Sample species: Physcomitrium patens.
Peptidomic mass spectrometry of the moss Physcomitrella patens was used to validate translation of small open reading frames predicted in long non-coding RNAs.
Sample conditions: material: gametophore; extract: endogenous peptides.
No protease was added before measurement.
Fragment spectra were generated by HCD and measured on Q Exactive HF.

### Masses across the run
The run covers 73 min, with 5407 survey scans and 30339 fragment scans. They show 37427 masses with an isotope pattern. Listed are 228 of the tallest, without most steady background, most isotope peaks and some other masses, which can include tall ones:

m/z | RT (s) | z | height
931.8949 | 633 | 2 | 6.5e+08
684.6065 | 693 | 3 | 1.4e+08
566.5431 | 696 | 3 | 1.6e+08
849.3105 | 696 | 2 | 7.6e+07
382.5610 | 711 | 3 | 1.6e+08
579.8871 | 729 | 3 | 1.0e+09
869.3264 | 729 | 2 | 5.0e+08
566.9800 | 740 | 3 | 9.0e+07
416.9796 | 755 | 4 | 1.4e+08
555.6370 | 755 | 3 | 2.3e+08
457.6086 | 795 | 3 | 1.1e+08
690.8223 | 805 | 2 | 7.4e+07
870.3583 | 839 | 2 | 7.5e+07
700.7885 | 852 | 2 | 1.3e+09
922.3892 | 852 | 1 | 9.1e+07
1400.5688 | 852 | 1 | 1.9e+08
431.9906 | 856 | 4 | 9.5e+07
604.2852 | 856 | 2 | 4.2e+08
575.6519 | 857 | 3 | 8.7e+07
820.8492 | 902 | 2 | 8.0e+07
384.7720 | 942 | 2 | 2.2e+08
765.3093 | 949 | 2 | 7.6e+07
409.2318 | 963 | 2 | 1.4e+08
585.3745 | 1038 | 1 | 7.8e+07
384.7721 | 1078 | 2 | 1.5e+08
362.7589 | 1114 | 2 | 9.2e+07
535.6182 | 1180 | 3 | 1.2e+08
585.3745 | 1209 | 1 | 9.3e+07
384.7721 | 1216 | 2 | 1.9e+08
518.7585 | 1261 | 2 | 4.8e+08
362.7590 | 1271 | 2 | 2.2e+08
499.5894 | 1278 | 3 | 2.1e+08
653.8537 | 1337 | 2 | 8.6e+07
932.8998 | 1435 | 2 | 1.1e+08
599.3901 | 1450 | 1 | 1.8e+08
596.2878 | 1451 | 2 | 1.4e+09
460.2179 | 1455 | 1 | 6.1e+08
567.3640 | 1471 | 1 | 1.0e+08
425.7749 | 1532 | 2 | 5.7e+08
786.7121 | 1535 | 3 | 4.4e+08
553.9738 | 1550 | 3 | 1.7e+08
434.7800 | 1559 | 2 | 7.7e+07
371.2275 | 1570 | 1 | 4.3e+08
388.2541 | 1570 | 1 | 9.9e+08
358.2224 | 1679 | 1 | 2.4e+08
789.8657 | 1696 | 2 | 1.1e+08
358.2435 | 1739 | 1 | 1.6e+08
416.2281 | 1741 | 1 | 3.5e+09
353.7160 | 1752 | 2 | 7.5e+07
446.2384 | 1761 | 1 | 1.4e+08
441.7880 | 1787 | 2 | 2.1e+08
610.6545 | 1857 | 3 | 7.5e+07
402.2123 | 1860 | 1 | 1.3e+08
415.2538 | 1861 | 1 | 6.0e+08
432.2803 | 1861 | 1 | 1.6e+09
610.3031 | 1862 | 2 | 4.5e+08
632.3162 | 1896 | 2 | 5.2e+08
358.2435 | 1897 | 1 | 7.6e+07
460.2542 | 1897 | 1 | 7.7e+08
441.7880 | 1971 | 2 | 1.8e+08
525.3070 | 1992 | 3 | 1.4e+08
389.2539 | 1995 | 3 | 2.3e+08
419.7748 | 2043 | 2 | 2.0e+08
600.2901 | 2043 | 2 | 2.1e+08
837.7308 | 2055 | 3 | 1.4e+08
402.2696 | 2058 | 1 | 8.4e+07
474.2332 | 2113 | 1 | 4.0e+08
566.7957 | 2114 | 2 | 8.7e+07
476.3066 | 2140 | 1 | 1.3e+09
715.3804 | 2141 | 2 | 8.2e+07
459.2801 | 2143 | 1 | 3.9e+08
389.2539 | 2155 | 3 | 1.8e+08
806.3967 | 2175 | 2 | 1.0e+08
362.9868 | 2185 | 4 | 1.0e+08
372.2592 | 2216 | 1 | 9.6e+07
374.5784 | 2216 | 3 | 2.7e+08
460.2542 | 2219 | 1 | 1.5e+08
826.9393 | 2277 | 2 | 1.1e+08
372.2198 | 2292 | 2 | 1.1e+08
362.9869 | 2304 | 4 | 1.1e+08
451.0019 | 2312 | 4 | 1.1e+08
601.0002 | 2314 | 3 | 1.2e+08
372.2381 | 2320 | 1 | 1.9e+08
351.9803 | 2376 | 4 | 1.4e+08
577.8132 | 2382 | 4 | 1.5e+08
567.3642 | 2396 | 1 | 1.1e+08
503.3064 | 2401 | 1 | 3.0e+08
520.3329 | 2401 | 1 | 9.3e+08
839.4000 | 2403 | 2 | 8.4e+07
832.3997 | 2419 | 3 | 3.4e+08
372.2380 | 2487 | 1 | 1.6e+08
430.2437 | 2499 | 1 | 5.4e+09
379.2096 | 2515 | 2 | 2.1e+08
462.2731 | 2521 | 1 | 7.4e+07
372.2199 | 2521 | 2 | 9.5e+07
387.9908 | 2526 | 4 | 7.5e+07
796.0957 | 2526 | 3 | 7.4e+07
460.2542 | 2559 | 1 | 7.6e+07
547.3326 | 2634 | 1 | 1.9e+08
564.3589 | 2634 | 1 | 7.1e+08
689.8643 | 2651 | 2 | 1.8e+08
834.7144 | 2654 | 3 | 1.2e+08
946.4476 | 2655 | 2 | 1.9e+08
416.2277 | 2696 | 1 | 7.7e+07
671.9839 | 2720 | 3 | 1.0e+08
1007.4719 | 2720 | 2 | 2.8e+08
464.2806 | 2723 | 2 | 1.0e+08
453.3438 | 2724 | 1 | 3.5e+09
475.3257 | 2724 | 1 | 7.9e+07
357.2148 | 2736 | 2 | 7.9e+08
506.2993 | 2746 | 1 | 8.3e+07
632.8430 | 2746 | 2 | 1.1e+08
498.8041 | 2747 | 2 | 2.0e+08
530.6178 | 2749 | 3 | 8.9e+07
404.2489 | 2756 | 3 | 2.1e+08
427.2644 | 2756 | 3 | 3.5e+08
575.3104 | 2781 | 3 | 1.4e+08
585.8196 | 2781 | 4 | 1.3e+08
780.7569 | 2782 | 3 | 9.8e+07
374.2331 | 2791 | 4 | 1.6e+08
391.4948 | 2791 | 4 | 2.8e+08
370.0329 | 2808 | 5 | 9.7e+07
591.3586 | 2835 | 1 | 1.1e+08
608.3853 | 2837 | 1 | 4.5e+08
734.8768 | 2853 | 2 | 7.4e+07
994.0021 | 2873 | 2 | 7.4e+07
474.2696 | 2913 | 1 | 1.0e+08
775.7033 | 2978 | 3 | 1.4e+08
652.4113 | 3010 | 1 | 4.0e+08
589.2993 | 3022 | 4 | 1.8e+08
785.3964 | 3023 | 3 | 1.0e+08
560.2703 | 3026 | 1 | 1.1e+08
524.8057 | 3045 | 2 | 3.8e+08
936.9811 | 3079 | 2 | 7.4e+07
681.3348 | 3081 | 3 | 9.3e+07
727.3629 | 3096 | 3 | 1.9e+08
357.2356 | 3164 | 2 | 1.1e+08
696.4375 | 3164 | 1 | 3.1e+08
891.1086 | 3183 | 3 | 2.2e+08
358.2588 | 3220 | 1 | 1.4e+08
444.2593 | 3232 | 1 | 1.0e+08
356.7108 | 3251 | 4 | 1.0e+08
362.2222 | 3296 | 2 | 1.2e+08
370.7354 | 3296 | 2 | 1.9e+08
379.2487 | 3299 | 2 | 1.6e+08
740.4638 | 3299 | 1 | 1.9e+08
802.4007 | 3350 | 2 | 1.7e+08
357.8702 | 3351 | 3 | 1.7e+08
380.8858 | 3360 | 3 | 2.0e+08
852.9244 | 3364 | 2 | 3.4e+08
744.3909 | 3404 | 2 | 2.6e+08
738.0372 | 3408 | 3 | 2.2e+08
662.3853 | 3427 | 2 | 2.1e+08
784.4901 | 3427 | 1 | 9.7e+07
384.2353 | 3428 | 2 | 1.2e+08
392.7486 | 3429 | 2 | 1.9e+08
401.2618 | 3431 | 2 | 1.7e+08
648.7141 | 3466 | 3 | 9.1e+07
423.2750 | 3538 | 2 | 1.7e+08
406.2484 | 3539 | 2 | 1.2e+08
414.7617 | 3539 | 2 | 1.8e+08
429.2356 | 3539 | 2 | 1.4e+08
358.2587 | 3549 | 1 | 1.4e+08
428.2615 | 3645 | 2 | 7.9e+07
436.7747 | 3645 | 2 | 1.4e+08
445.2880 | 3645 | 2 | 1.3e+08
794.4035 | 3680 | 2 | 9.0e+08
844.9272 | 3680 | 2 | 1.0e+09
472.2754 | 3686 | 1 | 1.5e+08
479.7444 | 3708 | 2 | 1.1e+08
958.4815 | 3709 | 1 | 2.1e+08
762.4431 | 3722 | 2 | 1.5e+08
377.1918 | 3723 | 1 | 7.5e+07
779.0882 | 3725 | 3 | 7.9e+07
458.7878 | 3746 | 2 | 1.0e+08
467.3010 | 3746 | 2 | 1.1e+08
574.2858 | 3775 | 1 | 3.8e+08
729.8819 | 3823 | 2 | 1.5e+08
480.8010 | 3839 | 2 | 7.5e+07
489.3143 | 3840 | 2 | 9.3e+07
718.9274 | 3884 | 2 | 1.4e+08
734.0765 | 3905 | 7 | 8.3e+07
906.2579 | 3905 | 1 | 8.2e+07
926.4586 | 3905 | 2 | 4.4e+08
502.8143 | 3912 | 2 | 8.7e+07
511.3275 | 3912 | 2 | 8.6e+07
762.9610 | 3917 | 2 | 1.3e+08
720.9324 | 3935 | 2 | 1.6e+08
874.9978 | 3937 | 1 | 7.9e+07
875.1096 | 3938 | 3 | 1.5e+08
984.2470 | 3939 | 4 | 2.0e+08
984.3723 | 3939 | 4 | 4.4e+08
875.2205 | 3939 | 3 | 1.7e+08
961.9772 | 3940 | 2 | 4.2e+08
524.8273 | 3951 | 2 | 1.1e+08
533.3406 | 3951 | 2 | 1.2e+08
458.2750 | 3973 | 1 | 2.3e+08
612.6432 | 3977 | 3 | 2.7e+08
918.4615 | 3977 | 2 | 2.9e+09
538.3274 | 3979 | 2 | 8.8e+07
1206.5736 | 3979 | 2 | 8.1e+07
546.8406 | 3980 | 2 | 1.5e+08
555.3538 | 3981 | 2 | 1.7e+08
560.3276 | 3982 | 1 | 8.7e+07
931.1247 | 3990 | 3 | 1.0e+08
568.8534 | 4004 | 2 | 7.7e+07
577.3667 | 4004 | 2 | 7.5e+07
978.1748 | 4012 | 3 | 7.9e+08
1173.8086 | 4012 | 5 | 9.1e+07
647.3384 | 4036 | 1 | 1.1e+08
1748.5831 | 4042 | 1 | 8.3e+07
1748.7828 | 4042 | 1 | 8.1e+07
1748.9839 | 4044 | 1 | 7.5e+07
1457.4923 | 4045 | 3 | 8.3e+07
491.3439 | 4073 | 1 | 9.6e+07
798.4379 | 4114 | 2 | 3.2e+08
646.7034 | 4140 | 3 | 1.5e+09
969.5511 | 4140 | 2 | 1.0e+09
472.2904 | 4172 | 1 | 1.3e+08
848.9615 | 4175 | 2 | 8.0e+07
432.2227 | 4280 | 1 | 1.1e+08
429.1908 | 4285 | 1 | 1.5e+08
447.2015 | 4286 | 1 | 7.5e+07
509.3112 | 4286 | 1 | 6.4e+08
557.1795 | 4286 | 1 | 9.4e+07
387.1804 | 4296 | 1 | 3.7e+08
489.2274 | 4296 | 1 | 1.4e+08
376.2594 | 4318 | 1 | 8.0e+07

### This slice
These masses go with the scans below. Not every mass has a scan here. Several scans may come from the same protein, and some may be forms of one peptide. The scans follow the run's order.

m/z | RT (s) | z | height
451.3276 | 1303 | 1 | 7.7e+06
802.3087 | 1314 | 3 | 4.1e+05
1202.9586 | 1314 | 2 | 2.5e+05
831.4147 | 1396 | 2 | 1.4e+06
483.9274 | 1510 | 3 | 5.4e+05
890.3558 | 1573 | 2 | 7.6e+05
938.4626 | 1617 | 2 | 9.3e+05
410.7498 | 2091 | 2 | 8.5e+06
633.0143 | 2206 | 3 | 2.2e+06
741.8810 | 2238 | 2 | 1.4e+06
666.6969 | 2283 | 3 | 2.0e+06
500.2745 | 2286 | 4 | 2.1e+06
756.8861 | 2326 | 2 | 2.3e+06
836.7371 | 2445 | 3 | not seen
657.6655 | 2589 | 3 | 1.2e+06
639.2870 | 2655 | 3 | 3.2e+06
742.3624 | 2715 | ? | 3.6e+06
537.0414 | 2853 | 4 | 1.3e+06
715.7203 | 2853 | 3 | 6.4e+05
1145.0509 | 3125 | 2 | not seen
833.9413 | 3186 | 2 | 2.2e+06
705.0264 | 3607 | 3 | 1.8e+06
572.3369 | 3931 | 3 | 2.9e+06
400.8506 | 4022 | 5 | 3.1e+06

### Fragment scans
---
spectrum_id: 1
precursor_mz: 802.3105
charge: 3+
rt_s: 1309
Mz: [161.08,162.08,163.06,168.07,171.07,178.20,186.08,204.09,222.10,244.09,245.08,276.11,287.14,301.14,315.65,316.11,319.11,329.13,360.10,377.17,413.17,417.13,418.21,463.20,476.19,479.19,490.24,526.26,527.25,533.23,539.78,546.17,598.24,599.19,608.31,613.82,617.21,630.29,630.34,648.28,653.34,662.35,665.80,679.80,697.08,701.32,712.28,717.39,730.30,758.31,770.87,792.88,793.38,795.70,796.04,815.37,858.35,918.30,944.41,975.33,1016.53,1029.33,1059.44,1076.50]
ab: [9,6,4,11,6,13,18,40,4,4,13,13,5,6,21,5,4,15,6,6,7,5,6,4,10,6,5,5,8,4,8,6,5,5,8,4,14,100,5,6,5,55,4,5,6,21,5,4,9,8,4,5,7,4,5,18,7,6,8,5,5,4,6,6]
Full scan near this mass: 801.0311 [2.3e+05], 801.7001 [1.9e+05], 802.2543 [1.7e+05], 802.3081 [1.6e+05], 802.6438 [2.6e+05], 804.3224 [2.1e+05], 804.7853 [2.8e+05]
Best match: ADDDEALQDEDEDENAPDRDQ [99%]
Fragment assignments: 244.09 (y2-H2O), 245.08 (y2-NH3), 315.65 (y5++), 316.11 (internal-DEA), 360.10 (internal-DDE), 417.13 (b4), 418.21 (y3), 533.23 (y4), 546.17 (b5), 599.19 (b6-H2O), 617.21 (b6), 630.29 (y5), 701.32 (y6), 712.28 (b7-H2O), 730.30 (b7), 815.37 (y7), 858.35 (b8), 944.41 (y8), 1059.44 (y9)

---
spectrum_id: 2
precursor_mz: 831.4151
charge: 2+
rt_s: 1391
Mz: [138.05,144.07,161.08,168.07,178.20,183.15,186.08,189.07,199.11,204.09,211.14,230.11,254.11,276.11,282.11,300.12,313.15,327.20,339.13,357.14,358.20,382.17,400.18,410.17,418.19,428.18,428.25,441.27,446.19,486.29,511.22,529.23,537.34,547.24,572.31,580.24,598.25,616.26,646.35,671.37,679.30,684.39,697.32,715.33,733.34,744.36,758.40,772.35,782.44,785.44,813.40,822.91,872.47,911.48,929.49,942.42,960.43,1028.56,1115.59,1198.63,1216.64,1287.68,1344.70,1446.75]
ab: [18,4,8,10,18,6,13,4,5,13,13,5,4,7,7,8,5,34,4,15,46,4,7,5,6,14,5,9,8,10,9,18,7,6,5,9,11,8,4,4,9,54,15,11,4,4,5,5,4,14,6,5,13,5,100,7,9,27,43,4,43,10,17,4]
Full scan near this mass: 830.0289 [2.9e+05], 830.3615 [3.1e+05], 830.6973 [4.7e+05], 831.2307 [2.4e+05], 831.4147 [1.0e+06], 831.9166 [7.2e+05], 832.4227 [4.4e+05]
Best match: ESTGATSVGSTPTKPLE [99%]
Fragment assignments: 183.15 (internal-PL-CO), 199.11 (internal-TP), 211.14 (internal-PL), 230.11 (internal-TGA), 300.12 (b3-H2O), 327.20 (internal-PTK), 357.14 (b4-H2O), 358.20 (y3), 418.19 (a5), 428.18 (b5-H2O), 428.25 (internal-TPTK), 446.19 (b5), 486.29 (y4), 529.23 (b6-H2O), 537.34 (internal-PTKPL), 547.24 (b6), 616.26 (b7-H2O), 684.39 (y6), 715.33 (b8-H2O), 733.34 (b8), 772.35 (b9-H2O), 785.44 (y7), 872.47 (y8), 911.48 (y9-H2O), 929.49 (y9), 960.43 (b11-H2O), 1028.56 (y10), 1115.59 (y11), 1198.63 (y12-H2O), 1216.64 (y12), 1287.68 (y13), 1344.70 (y14)

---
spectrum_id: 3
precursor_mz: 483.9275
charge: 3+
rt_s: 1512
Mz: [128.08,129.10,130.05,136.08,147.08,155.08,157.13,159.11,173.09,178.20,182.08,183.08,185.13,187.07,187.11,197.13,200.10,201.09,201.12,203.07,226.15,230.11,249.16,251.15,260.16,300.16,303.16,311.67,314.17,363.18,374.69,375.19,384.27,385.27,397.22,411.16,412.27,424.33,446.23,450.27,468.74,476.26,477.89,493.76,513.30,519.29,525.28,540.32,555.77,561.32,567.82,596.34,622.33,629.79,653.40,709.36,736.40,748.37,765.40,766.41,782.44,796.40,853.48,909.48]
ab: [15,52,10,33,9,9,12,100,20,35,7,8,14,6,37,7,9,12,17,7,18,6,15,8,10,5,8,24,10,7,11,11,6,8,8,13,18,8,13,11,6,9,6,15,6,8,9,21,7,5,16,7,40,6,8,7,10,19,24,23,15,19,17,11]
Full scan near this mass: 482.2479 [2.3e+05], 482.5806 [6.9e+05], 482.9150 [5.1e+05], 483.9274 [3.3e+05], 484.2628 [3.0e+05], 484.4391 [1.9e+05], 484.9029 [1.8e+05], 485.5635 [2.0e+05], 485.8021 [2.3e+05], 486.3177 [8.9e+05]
Best match: SVEPKLSSPGAHLQ [99%]
Fragment assignments: 130.05 (y1-NH3), 147.08 (y1), 159.11 (a2), 187.11 (b2), 260.16 (y2), 303.16 (y6-NH3++), 311.67 (y6++), 363.18 (internal-PGAH), 397.22 (y3), 476.26 (internal-PGAHL), 513.30 (internal-PKLSS), 519.29 (y10++), 525.28 (y5), 567.82 (y11++), 622.33 (y6), 709.36 (y7), 796.40 (y8), 909.48 (y9)

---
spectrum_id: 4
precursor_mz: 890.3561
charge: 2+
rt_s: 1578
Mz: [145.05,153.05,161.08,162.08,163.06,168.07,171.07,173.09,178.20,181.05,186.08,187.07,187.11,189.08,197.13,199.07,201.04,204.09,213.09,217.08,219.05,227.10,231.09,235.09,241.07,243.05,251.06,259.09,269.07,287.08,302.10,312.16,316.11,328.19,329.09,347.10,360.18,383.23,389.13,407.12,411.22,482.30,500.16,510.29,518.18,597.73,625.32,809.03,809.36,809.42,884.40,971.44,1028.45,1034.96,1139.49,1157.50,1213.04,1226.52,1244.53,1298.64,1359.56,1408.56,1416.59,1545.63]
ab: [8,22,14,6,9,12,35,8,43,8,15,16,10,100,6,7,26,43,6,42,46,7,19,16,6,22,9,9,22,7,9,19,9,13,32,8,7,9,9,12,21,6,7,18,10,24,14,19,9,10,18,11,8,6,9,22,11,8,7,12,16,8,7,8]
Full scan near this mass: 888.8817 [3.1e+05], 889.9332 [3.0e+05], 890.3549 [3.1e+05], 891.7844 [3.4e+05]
Best match: VPDVVDGSDSGESDGEES [98%]
Fragment assignments: 197.13 (b2), 217.08 (y2-H2O), 235.09 (y2), 302.10 (internal-DGE), 312.16 (b3), 316.11 (internal-GEE), 383.23 (a4), 389.13 (internal-DSGE), 411.22 (b4), 482.30 (a5), 510.29 (b5), 518.18 (y5-H2O), 625.32 (b6), 884.40 (b9), 971.44 (b10), 1028.45 (b11), 1139.49 (b12-H2O), 1157.50 (b12), 1226.52 (b13-H2O), 1244.53 (b13), 1359.56 (b14), 1416.59 (b15), 1545.63 (b16)

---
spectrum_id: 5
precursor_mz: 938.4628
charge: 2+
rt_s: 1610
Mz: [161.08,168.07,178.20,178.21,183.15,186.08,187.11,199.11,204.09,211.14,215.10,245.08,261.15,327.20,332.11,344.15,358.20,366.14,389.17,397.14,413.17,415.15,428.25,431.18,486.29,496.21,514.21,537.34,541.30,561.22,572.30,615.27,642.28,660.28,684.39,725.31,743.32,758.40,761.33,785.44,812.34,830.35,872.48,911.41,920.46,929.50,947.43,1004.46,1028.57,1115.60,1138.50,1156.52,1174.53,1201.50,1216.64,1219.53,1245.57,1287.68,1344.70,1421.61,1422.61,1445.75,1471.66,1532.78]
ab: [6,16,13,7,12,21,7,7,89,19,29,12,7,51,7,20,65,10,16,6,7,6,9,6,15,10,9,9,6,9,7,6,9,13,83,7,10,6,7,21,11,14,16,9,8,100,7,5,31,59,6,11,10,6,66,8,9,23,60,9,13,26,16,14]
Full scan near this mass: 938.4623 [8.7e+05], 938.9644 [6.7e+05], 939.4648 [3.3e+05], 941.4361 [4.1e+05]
Compared with scan 2, this peptide measures about 214.10 Da heavier. The peaks in common include that scan's y7, y8, y9, y10, y11, y12, y13 and y14. Shifted by that mass: scan 2's b5 to 660.28 (b7 here), b6 to 761.33 (b8 here), b8 to 947.43 (b10 here).
Best match: VDESTGATSVGSTPTKPLE [99%]
Fragment assignments: 183.15 (internal-PL-CO), 187.11 (a2), 199.11 (internal-TP), 211.14 (internal-PL), 215.10 (b2), 245.08 (internal-DE), 261.15 (y2), 327.20 (internal-PTK), 332.11 (internal-DES), 344.15 (b3), 358.20 (y3), 413.17 (b4-H2O), 428.25 (internal-TPTK), 431.18 (b4), 486.29 (y4), 514.21 (b5-H2O), 537.34 (internal-PTKPL), 642.28 (b7-H2O), 660.28 (b7), 684.39 (y6), 743.32 (b8-H2O), 761.33 (b8), 785.44 (y7), 830.35 (b9-H2O), 872.48 (y8), 929.50 (y9), 947.43 (b10), 1004.46 (b11), 1028.57 (y10), 1115.60 (y11), 1174.53 (b13-H2O), 1216.64 (y12), 1287.68 (y13), 1344.70 (y14), 1445.75 (y15), 1532.78 (y16)

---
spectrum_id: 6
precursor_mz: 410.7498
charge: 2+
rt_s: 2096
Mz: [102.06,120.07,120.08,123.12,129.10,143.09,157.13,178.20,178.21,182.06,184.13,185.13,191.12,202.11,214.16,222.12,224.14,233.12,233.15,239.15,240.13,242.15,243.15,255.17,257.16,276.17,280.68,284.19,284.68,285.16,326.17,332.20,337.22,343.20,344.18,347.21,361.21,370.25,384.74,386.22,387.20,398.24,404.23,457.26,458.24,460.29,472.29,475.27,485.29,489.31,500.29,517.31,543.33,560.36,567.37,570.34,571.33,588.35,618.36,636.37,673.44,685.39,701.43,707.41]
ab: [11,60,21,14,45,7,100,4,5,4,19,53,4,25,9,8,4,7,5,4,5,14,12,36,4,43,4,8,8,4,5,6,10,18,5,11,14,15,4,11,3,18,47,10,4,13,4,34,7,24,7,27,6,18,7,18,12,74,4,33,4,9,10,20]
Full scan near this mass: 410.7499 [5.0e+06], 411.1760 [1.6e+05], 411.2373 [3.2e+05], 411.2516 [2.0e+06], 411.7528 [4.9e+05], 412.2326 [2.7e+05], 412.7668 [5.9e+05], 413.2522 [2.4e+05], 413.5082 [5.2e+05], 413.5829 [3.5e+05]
Best match: LAFKQIT [90%]
Fragment assignments: 102.06 (y1-H2O), 120.07 (y1), 120.08 (imm. F), 157.13 (a2), 185.13 (b2), 214.16 (internal-QI-CO), 233.15 (y2), 242.15 (internal-QI), 257.16 (internal-KQ), 276.17 (internal-FK), 332.20 (b3), 343.20 (y3-H2O), 344.18 (y3-NH3), 347.21 (internal-AFK), 361.21 (y3), 370.25 (internal-KQI), 404.23 (internal-FKQ), 460.29 (b4), 475.27 (internal-AFKQ), 489.31 (y4), 517.31 (internal-FKQI), 560.36 (a5), 570.34 (b5-H2O), 571.33 (b5-NH3), 588.35 (b5), 618.36 (y5-H2O), 636.37 (y5), 673.44 (a6), 701.43 (b6), 707.41 (y6)

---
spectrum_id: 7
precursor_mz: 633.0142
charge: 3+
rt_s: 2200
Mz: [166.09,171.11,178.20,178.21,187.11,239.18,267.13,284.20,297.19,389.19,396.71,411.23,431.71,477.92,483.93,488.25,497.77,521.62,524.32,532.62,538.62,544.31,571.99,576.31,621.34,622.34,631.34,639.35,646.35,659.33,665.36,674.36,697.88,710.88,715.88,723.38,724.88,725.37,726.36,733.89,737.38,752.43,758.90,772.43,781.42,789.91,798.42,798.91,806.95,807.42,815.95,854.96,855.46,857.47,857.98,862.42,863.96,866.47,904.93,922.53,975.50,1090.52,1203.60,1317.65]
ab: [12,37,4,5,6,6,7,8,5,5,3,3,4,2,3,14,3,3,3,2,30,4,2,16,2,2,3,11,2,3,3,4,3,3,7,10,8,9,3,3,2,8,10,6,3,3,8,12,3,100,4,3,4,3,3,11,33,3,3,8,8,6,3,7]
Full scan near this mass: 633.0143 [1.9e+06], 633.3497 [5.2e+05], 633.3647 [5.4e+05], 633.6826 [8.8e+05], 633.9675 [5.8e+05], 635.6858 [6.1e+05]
Best match: AVLPAKNIDLHRSQSTF [99%]
Fragment assignments: 166.09 (y1), 171.11 (b2), 267.13 (y2), 284.20 (b3), 297.19 (internal-PAK), 411.23 (internal-PAKN), 431.71 (y7++), 488.25 (y8++), 524.32 (internal-PAKNI), 538.62 (y14+++), 576.31 (y15+++), 639.35 (internal-PAKNID), 659.33 (y11++), 723.38 (y12++), 758.90 (y13++), 798.42 (y14-H2O++), 798.91 (y14-NH3++), 806.95 (b15-H2O++), 807.42 (y14++), 815.95 (b15++), 854.96 (y15-H2O++), 855.46 (y15-NH3++), 857.47 (b16-H2O++), 857.98 (b16-H2O++ 13C), 862.42 (y7), 863.96 (y15++), 866.47 (b16++), 922.53 (b9), 975.50 (y8), 1090.52 (y9), 1203.60 (y10), 1317.65 (y11)

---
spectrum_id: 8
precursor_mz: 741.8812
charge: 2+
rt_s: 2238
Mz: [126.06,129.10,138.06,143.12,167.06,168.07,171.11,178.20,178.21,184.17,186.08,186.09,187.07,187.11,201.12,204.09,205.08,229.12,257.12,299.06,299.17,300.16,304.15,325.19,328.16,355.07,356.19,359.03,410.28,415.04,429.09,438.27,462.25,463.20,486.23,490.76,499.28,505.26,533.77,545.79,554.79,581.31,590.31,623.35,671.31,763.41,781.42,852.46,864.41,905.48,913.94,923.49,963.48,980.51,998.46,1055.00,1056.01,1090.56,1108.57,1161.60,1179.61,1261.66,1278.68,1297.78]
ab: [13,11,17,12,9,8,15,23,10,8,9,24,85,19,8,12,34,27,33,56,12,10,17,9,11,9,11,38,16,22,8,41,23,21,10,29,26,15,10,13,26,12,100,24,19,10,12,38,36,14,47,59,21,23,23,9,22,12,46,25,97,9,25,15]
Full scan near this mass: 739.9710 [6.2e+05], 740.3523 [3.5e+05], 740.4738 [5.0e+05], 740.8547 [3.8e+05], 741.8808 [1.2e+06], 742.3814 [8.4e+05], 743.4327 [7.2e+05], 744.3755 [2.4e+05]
Best match: IGPGIGQGTAAGQAVEG [99%]
Fragment assignments: 143.12 (a2), 171.11 (b2), 186.09 (internal-GQ), 187.07 (y2-H2O), 201.12 (internal-VE-CO), 205.08 (y2), 229.12 (internal-VE), 257.12 (internal-AGQ), 299.17 (internal-IGQ), 300.16 (internal-AVE), 304.15 (y3), 325.19 (b4), 328.16 (internal-AAGQ), 356.19 (internal-GIGQ), 410.28 (a5), 438.27 (b5), 623.35 (b7), 763.41 (b9-H2O), 781.42 (b9), 852.46 (b10), 905.48 (b11-H2O), 923.49 (b11), 980.51 (b12), 1090.56 (b13-H2O), 1108.57 (b13), 1161.60 (b14-H2O), 1179.61 (b14), 1261.66 (b15-NH3), 1278.68 (b15)

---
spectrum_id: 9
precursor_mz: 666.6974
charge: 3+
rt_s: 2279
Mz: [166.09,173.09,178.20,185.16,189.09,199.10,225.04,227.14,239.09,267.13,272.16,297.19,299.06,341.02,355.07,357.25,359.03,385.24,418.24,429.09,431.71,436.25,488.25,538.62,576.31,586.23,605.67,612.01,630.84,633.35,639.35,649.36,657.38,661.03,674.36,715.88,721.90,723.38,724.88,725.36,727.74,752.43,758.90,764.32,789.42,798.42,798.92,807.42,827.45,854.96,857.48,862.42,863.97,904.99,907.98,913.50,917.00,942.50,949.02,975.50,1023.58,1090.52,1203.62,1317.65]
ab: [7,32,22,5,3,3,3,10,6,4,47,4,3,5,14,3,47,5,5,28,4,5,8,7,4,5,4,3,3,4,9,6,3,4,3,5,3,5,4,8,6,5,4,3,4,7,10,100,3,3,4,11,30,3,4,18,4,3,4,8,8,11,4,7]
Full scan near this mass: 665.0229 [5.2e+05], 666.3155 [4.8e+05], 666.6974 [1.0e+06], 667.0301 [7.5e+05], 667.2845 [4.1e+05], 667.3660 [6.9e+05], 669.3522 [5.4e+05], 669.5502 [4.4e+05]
Compared with scan 7, this peptide measures about 101.05 Da heavier. Recurring here: scan 7's y9, y10, y11, y12++, y13++, y14++, y15++ and y15+++. Shifted by that mass, divided by the ion's charge: scan 7's b2 to 272.16 (b3 here), b3 to 385.24 (b4 here), b9 to 1023.58 (b10 here), b16++ to 917.00 (b17++ here).
Best match: TAVLPAKNIDLHRSQSTF [99%]
Fragment assignments: 166.09 (y1), 173.09 (b2), 189.09 (internal-ST), 267.13 (y2), 272.16 (b3), 297.19 (internal-PAK), 357.25 (a4), 385.24 (b4), 431.71 (y7++), 488.25 (y8++), 576.31 (y15+++), 639.35 (internal-PAKNID), 661.03 (precursor-NH3+++), 723.38 (y12++), 725.36 (y6), 758.90 (y13++), 798.42 (y14-H2O++), 798.92 (y14-NH3++), 807.42 (y14++), 854.96 (y15-H2O++), 857.48 (b16-H2O++), 862.42 (y7), 863.97 (y15++), 904.99 (y16-NH3++), 913.50 (y16++), 917.00 (b17++), 949.02 (y17++), 975.50 (y8), 1023.58 (b10), 1090.52 (y9), 1203.62 (y10), 1317.65 (y11)

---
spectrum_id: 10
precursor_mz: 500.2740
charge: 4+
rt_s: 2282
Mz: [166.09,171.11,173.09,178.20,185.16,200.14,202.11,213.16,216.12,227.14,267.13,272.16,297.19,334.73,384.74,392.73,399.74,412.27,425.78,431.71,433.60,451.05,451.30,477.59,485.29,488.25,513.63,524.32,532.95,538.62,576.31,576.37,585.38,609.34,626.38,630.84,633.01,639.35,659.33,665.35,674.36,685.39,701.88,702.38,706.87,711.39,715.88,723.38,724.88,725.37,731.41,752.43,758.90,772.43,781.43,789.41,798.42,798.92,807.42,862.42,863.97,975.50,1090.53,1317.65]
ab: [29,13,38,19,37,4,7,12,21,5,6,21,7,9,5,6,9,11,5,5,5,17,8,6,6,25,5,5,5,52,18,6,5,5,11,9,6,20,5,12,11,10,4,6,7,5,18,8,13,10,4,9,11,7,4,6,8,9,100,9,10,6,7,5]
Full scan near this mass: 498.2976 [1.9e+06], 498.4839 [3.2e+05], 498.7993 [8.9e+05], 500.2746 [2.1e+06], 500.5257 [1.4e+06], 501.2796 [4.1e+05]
The same neutral mass as scan 9, at another charge and at about the same time. Shared peaks include that scan's y8++, y9, y11, y12++, y13++, y14++, y15++ and y15+++.
Best match: TAVLPAKNIDLHRSQSTF [99%]
Fragment assignments: 166.09 (y1), 171.11 (internal-AV), 173.09 (b2), 185.16 (internal-VL-CO), 200.14 (internal-AK), 213.16 (internal-VL), 267.13 (y2), 272.16 (b3), 297.19 (internal-PAK), 431.71 (y7++), 488.25 (y8++), 524.32 (internal-PAKNI), 538.62 (y14+++), 576.31 (y15+++), 609.34 (y16+++), 633.01 (y17+++), 639.35 (internal-PAKNID), 659.33 (y11++), 723.38 (y12++), 758.90 (y13++), 798.42 (y14-H2O++), 798.92 (y14-NH3++), 807.42 (y14++), 862.42 (y7), 863.97 (y15++), 975.50 (y8), 1090.53 (y9), 1317.65 (y11)

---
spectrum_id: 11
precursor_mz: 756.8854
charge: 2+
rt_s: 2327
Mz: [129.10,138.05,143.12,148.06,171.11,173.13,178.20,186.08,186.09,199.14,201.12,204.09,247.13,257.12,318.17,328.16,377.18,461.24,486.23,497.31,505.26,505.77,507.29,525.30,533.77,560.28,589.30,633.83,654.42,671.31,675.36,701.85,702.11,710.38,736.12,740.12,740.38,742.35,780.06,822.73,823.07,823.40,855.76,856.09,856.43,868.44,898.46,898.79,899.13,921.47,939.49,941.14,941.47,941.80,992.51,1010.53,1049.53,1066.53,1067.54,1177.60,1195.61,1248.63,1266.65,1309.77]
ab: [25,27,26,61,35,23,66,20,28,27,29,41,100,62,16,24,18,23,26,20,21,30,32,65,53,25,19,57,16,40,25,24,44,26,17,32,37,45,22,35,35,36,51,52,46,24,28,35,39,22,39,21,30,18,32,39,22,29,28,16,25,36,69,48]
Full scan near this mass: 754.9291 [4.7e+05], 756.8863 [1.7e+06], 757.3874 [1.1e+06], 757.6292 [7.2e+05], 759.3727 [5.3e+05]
Best match: SIGPGIGQGTAAGQAVE [99%]
Fragment assignments: 148.06 (y1), 173.13 (a2), 201.12 (b2), 247.13 (y2), 257.12 (internal-AGQ), 318.17 (y3), 328.16 (internal-AAGQ), 497.31 (a6), 507.29 (b6-H2O), 525.30 (b6), 710.38 (b8), 868.44 (b10), 921.47 (b11-H2O), 939.49 (b11), 992.51 (b12-H2O), 1010.53 (b12), 1049.53 (b13-H2O), 1067.54 (b13), 1177.60 (b14-H2O), 1195.61 (b14), 1248.63 (b15-H2O), 1266.65 (b15)

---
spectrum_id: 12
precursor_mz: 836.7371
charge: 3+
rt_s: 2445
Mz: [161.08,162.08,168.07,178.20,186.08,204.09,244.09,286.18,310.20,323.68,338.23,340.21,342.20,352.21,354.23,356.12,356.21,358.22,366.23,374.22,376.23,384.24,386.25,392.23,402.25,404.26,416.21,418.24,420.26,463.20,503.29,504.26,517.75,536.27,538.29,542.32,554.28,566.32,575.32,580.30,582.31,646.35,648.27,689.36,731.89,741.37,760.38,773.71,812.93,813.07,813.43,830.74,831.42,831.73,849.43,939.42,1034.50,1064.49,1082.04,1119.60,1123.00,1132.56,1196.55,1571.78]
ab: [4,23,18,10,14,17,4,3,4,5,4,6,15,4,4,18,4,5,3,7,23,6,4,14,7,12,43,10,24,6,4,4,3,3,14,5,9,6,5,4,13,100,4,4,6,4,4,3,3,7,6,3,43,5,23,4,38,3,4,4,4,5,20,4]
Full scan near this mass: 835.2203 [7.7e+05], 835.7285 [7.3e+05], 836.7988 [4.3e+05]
Best match: unidentified

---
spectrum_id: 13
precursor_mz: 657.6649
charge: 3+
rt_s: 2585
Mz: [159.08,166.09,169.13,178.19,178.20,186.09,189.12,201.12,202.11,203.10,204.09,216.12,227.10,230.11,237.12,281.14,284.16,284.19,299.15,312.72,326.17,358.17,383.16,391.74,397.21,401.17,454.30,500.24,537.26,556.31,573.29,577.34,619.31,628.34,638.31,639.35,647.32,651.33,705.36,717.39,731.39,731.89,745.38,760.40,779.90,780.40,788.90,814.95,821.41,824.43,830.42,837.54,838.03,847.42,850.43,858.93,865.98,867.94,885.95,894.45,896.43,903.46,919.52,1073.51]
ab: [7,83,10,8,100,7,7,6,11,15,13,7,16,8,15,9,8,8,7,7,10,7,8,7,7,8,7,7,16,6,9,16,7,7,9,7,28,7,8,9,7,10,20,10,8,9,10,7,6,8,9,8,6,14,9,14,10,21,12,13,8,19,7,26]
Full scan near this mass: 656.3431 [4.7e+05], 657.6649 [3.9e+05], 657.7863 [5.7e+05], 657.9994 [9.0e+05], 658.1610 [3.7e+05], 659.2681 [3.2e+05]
Best match: ANEGFKLSKGSSSPVSTGAF [90%]
Fragment assignments: 166.09 (y1), 186.09 (b2), 230.11 (internal-TGA), 237.12 (y2), 284.16 (internal-SPV), 745.38 (b15++), 760.40 (b7), 779.90 (b16-H2O++), 780.40 (b16-H2O++ 13C), 788.90 (b16++), 847.42 (b8), 858.93 (b18-H2O++), 867.94 (b18++), 894.45 (b19-H2O++), 903.46 (b19++)

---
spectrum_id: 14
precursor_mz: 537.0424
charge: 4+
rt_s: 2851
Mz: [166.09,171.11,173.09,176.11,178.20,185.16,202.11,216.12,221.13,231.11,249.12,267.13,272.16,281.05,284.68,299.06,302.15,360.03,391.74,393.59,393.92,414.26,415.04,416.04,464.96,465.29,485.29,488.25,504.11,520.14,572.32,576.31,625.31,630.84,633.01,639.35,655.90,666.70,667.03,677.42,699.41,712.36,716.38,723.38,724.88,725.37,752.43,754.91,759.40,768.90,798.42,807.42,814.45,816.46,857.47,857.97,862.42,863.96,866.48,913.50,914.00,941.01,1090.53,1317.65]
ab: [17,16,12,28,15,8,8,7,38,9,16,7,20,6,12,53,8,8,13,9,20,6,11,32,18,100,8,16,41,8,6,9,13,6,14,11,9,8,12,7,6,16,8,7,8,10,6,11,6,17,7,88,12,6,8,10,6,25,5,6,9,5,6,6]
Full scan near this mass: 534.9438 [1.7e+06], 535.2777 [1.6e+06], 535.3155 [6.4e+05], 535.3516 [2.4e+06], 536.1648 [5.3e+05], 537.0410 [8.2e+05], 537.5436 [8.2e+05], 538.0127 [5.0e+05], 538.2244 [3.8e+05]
Against scan 9, this peptide measures about 147.07 Da heavier. Shared peaks include that scan's y8++, y9, y11, y12++, y14++, y15++, y15+++ and y16++.
Best match: FTAVLPAKNIDLHRSQSTF [99%]
Fragment assignments: 166.09 (y1), 221.13 (a2), 231.11 (b2-H2O), 249.12 (b2), 267.13 (y2), 272.16 (internal-TAV), 302.15 (b3-H2O), 488.25 (y8++), 576.31 (y15+++), 633.01 (y17+++), 639.35 (internal-PAKNID), 666.70 (y18+++), 667.03 (y18+++ 13C), 723.38 (y12++), 798.42 (y14-H2O++), 807.42 (y14++), 862.42 (y7), 863.96 (y15++), 913.50 (y16++), 914.00 (y16++ 13C), 1090.53 (y9), 1317.65 (y11)

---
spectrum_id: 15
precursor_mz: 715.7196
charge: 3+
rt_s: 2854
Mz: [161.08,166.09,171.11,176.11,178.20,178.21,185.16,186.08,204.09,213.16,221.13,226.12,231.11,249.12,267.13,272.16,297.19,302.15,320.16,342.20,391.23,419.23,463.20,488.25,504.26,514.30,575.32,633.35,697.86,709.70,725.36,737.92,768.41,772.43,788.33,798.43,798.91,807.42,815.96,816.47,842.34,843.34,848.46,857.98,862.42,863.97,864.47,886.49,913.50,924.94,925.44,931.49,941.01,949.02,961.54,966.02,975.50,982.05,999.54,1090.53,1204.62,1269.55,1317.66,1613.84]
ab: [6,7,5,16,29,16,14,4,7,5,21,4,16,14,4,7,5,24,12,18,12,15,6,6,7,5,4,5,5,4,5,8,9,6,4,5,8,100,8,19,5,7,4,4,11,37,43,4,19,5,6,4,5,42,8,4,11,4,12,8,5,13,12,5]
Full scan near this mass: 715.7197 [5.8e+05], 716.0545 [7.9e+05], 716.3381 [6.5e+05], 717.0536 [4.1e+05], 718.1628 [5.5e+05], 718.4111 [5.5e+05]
The same neutral mass as scan 14, in a different charge state and at about the same time. Recurring here: scan 14's y2, y7, y8++, y9, y11, y14++, y15++ and y16++.
Best match: FTAVLPAKNIDLHRSQSTF [99%]
Fragment assignments: 166.09 (y1), 171.11 (internal-AV), 185.16 (internal-VL-CO), 213.16 (internal-VL), 221.13 (a2), 231.11 (b2-H2O), 249.12 (b2), 267.13 (y2), 272.16 (internal-TAV), 297.19 (internal-PAK), 302.15 (b3-H2O), 320.16 (b3), 342.20 (internal-IDL), 391.23 (a4), 419.23 (b4), 488.25 (y8++), 514.30 (b5-H2O), 725.36 (y6), 798.43 (y14-H2O++), 798.91 (y14-NH3++), 807.42 (y14++), 862.42 (y7), 863.97 (y15++), 864.47 (y15++ 13C), 913.50 (y16++), 931.49 (b17-NH3++), 949.02 (y17++), 975.50 (y8), 999.54 (y18++), 1090.53 (y9), 1317.66 (y11), 1613.84 (y14)

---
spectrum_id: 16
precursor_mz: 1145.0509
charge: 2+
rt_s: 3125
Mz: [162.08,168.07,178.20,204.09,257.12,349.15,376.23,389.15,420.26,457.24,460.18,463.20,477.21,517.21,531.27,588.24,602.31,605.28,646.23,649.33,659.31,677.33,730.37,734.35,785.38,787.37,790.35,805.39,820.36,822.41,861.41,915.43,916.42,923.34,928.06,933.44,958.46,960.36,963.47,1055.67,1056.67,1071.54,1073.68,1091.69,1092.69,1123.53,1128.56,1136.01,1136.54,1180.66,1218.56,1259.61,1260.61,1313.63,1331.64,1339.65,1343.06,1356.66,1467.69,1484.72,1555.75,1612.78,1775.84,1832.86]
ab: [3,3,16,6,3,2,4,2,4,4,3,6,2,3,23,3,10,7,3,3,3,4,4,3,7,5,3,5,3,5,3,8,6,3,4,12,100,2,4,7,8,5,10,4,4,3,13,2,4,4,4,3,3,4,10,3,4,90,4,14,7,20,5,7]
Best match: LSQQGYGAQPMGIPMQAPMQR [99%]
Fragment assignments: 257.12 (internal-QQ), 349.15 (internal-QGY), 457.24 (b4), 477.21 (internal-QQGY), 531.27 (y4), 602.31 (y5), 649.33 (a6), 659.31 (b6-H2O), 677.33 (b6), 730.37 (y6), 734.35 (b7), 787.37 (b8-H2O), 805.39 (b8), 861.41 (y7), 915.43 (b9-H2O), 916.42 (b9-NH3), 933.44 (b9), 958.46 (y8), 1071.54 (y9), 1128.56 (y10), 1136.54 (precursor-NH3++), 1218.56 (b12), 1259.61 (y11), 1260.61 (y11 13C), 1313.63 (b13-H2O), 1331.64 (b13), 1356.66 (y12), 1467.69 (y13-NH3), 1484.72 (y13), 1555.75 (y14), 1612.78 (y15), 1775.84 (y16), 1832.86 (y17)

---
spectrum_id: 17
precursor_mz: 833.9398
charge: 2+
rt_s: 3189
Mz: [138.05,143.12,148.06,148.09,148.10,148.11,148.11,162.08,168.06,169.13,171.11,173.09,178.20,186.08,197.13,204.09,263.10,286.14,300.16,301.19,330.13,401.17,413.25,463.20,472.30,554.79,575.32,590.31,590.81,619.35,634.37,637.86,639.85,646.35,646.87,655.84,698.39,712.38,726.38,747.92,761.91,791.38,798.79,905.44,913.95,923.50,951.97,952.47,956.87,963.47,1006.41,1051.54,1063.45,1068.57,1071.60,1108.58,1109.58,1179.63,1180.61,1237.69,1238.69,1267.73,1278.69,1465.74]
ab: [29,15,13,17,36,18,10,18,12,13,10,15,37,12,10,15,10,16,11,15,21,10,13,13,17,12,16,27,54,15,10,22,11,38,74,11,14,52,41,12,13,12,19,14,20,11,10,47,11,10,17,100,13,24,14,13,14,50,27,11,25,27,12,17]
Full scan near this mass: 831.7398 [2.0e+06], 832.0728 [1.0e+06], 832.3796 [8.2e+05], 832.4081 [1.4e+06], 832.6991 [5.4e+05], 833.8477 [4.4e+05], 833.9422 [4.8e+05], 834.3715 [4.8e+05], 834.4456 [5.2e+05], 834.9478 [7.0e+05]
Relative to scan 8, this peptide measures about 184.12 Da heavier. Recurring here: that scan's b2, b11, b13, b14 and b15.
Best match: IGPGIGQGTAAGQAVEGIA [90%]
Fragment assignments: 143.12 (a2), 171.11 (b2), 726.38 (y8-H2O), 923.50 (b11), 1108.58 (b13), 1109.58 (b13 13C), 1179.63 (b14), 1278.69 (b15)

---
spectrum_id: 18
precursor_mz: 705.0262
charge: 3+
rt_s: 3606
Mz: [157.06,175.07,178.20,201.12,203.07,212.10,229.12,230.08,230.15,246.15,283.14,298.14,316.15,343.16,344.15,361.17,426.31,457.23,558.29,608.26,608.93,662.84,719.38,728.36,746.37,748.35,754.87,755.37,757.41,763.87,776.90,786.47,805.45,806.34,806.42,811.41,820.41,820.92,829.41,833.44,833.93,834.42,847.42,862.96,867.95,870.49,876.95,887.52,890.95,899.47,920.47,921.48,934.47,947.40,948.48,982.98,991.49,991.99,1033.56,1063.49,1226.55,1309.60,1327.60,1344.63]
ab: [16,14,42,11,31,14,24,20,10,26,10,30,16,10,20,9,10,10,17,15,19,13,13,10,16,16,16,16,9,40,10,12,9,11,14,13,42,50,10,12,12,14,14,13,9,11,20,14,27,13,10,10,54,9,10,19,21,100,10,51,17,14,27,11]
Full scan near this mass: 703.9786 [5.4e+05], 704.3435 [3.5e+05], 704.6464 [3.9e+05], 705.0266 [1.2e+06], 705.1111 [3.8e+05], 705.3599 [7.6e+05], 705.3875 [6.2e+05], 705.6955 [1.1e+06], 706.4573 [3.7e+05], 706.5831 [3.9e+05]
Best match: SDLGGKSTTTDYTKALIDNL [99%]
Fragment assignments: 175.07 (a2), 203.07 (b2), 229.12 (y2-NH3), 230.08 (internal-DN), 230.15 (internal-TK), 246.15 (y2), 298.14 (b3-H2O), 316.15 (b3), 343.16 (y3-H2O), 344.15 (y3-NH3), 361.17 (y3), 426.31 (internal-KALI), 457.23 (y4-NH3), 558.29 (b6), 728.36 (b14++), 746.37 (b8), 754.87 (b15-H2O++), 755.37 (b15-H2O++ 13C), 763.87 (b15++), 786.47 (y7), 811.41 (b16-H2O++), 820.41 (b16++), 820.92 (b16++ 13C), 829.41 (b9-H2O), 833.44 (y15-H2O++), 833.93 (y15-NH3++), 847.42 (b9), 867.95 (b17-H2O++), 870.49 (y8-NH3), 876.95 (b17++), 887.52 (y8), 890.95 (y17-NH3++), 899.47 (y17++), 934.47 (b18++), 982.98 (b19-NH3++), 991.49 (b19++), 1033.56 (y9-NH3), 1063.49 (b11), 1226.55 (b12), 1309.60 (b13-H2O), 1327.60 (b13)

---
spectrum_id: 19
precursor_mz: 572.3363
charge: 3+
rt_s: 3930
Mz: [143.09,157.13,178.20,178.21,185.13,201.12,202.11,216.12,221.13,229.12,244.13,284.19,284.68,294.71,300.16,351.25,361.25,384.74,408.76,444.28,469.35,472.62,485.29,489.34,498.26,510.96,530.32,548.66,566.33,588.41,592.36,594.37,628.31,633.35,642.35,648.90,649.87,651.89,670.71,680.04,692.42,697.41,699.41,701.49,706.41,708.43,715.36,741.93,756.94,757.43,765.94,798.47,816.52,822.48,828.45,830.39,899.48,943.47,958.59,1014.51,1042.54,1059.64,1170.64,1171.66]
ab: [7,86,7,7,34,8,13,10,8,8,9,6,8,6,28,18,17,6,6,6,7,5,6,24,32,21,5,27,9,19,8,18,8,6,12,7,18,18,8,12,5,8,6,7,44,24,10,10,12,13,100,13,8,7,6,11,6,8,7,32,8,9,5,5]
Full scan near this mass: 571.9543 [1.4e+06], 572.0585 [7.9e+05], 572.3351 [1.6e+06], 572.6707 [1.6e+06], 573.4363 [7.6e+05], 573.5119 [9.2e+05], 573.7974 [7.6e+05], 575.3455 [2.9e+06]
Best match: ALDLDKTAADIVKKLT [99%]
Fragment assignments: 157.13 (a2), 185.13 (b2), 201.12 (internal-LD-CO), 229.12 (internal-LD), 244.13 (internal-DK), 294.71 (y5++), 300.16 (b3), 351.25 (y6++), 361.25 (y3), 408.76 (y7++), 444.28 (y8++), 469.35 (internal-IVKK), 472.62 (y13+++), 489.34 (y4), 510.96 (y14+++), 530.32 (y10++), 548.66 (y15+++), 566.33 (precursor-H2O+++), 588.41 (y5), 594.37 (y11++), 651.89 (y12++), 701.49 (y6), 708.43 (y13++), 741.93 (b14++), 756.94 (y14-H2O++), 757.43 (y14-NH3++), 765.94 (y14++), 798.47 (b15++), 816.52 (y7), 822.48 (y15++), 828.45 (b8), 899.48 (b9), 958.59 (y9), 1014.51 (b10), 1059.64 (y10)

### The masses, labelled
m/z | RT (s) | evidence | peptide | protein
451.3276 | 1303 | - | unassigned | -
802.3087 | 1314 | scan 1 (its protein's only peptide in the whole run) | ADDDEALQDEDEDENAPDRDQ | Transportin-1 (A0A7I4CZ63) (rests on one peptide)
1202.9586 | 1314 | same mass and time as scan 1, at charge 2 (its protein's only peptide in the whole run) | ADDDEALQDEDEDENAPDRDQ | Transportin-1 (A0A7I4CZ63) (rests on one peptide)
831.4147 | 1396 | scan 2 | ESTGATSVGSTPTKPLE | Sec-independent protein translocase protein TATB, chloroplastic (A9U0H1)
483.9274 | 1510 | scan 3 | SVEPKLSSPGAHLQ | Uncharacterized protein (A0A7I4DNE2)
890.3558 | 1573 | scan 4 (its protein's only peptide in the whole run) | VPDVVDGSDSGESDGEES | Transmembrane protein 45B (A0A2K1IBA3) (rests on one peptide)
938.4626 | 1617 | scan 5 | VDESTGATSVGSTPTKPLE | Sec-independent protein translocase protein TATB, chloroplastic (A9U0H1)
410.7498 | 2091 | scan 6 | LAFKQIT | -
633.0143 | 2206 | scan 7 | AVLPAKNIDLHRSQSTF | Uncharacterized protein (A0A7I4DNE2)
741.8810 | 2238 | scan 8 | IGPGIGQGTAAGQAVEG | atpH
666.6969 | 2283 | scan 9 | TAVLPAKNIDLHRSQSTF | Uncharacterized protein (A0A7I4DNE2)
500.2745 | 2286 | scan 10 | TAVLPAKNIDLHRSQSTF | Uncharacterized protein (A0A7I4DNE2)
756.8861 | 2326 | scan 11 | SIGPGIGQGTAAGQAVE | atpH
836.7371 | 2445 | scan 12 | unassigned | -
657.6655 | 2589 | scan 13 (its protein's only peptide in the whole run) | ANEGFKLSKGSSSPVSTGAF | Uncharacterized protein (A9SIQ1) (rests on one peptide)
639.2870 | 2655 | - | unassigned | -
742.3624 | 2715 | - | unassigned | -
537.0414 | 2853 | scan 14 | FTAVLPAKNIDLHRSQSTF | Uncharacterized protein (A0A7I4DNE2)
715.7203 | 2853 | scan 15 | FTAVLPAKNIDLHRSQSTF | Uncharacterized protein (A0A7I4DNE2)
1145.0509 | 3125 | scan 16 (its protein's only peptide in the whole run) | LSQQGYGAQPMGIPMQAPMQR | Uncharacterized protein (A0A2K1KSR6) (rests on one peptide)
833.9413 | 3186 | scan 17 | IGPGIGQGTAAGQAVEGIA | atpH
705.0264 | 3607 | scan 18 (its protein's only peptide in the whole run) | SDLGGKSTTTDYTKALIDNL | Isopropylmalate dehydrogenase-like domain-containing protein (A9TBJ2) (rests on one peptide)
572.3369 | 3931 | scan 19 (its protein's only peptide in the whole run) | ALDLDKTAADIVKKLT | Selenoprotein H (A0A2K1KHF0) (rests on one peptide)
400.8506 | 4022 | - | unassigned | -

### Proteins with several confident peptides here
- Scans 2 and 5: 2 peptides of Sec-independent protein translocase protein TATB, chloroplastic (LOC112293463, A9U0H1). These scans cover residues 271-289 of its 289 residues.
- Scans 3, 7, 9, 10, 14 and 15: 4 peptides of Uncharacterized protein (LOC112281237, A0A7I4DNE2). These scans cover residues 83-96 and 151-169 of its 169 residues.
- Scans 8, 11 and 17: 3 peptides of ATP synthase subunit c, chloroplastic (atpH, Q6YXK1). These scans cover residues 21-40 of its 81 residues.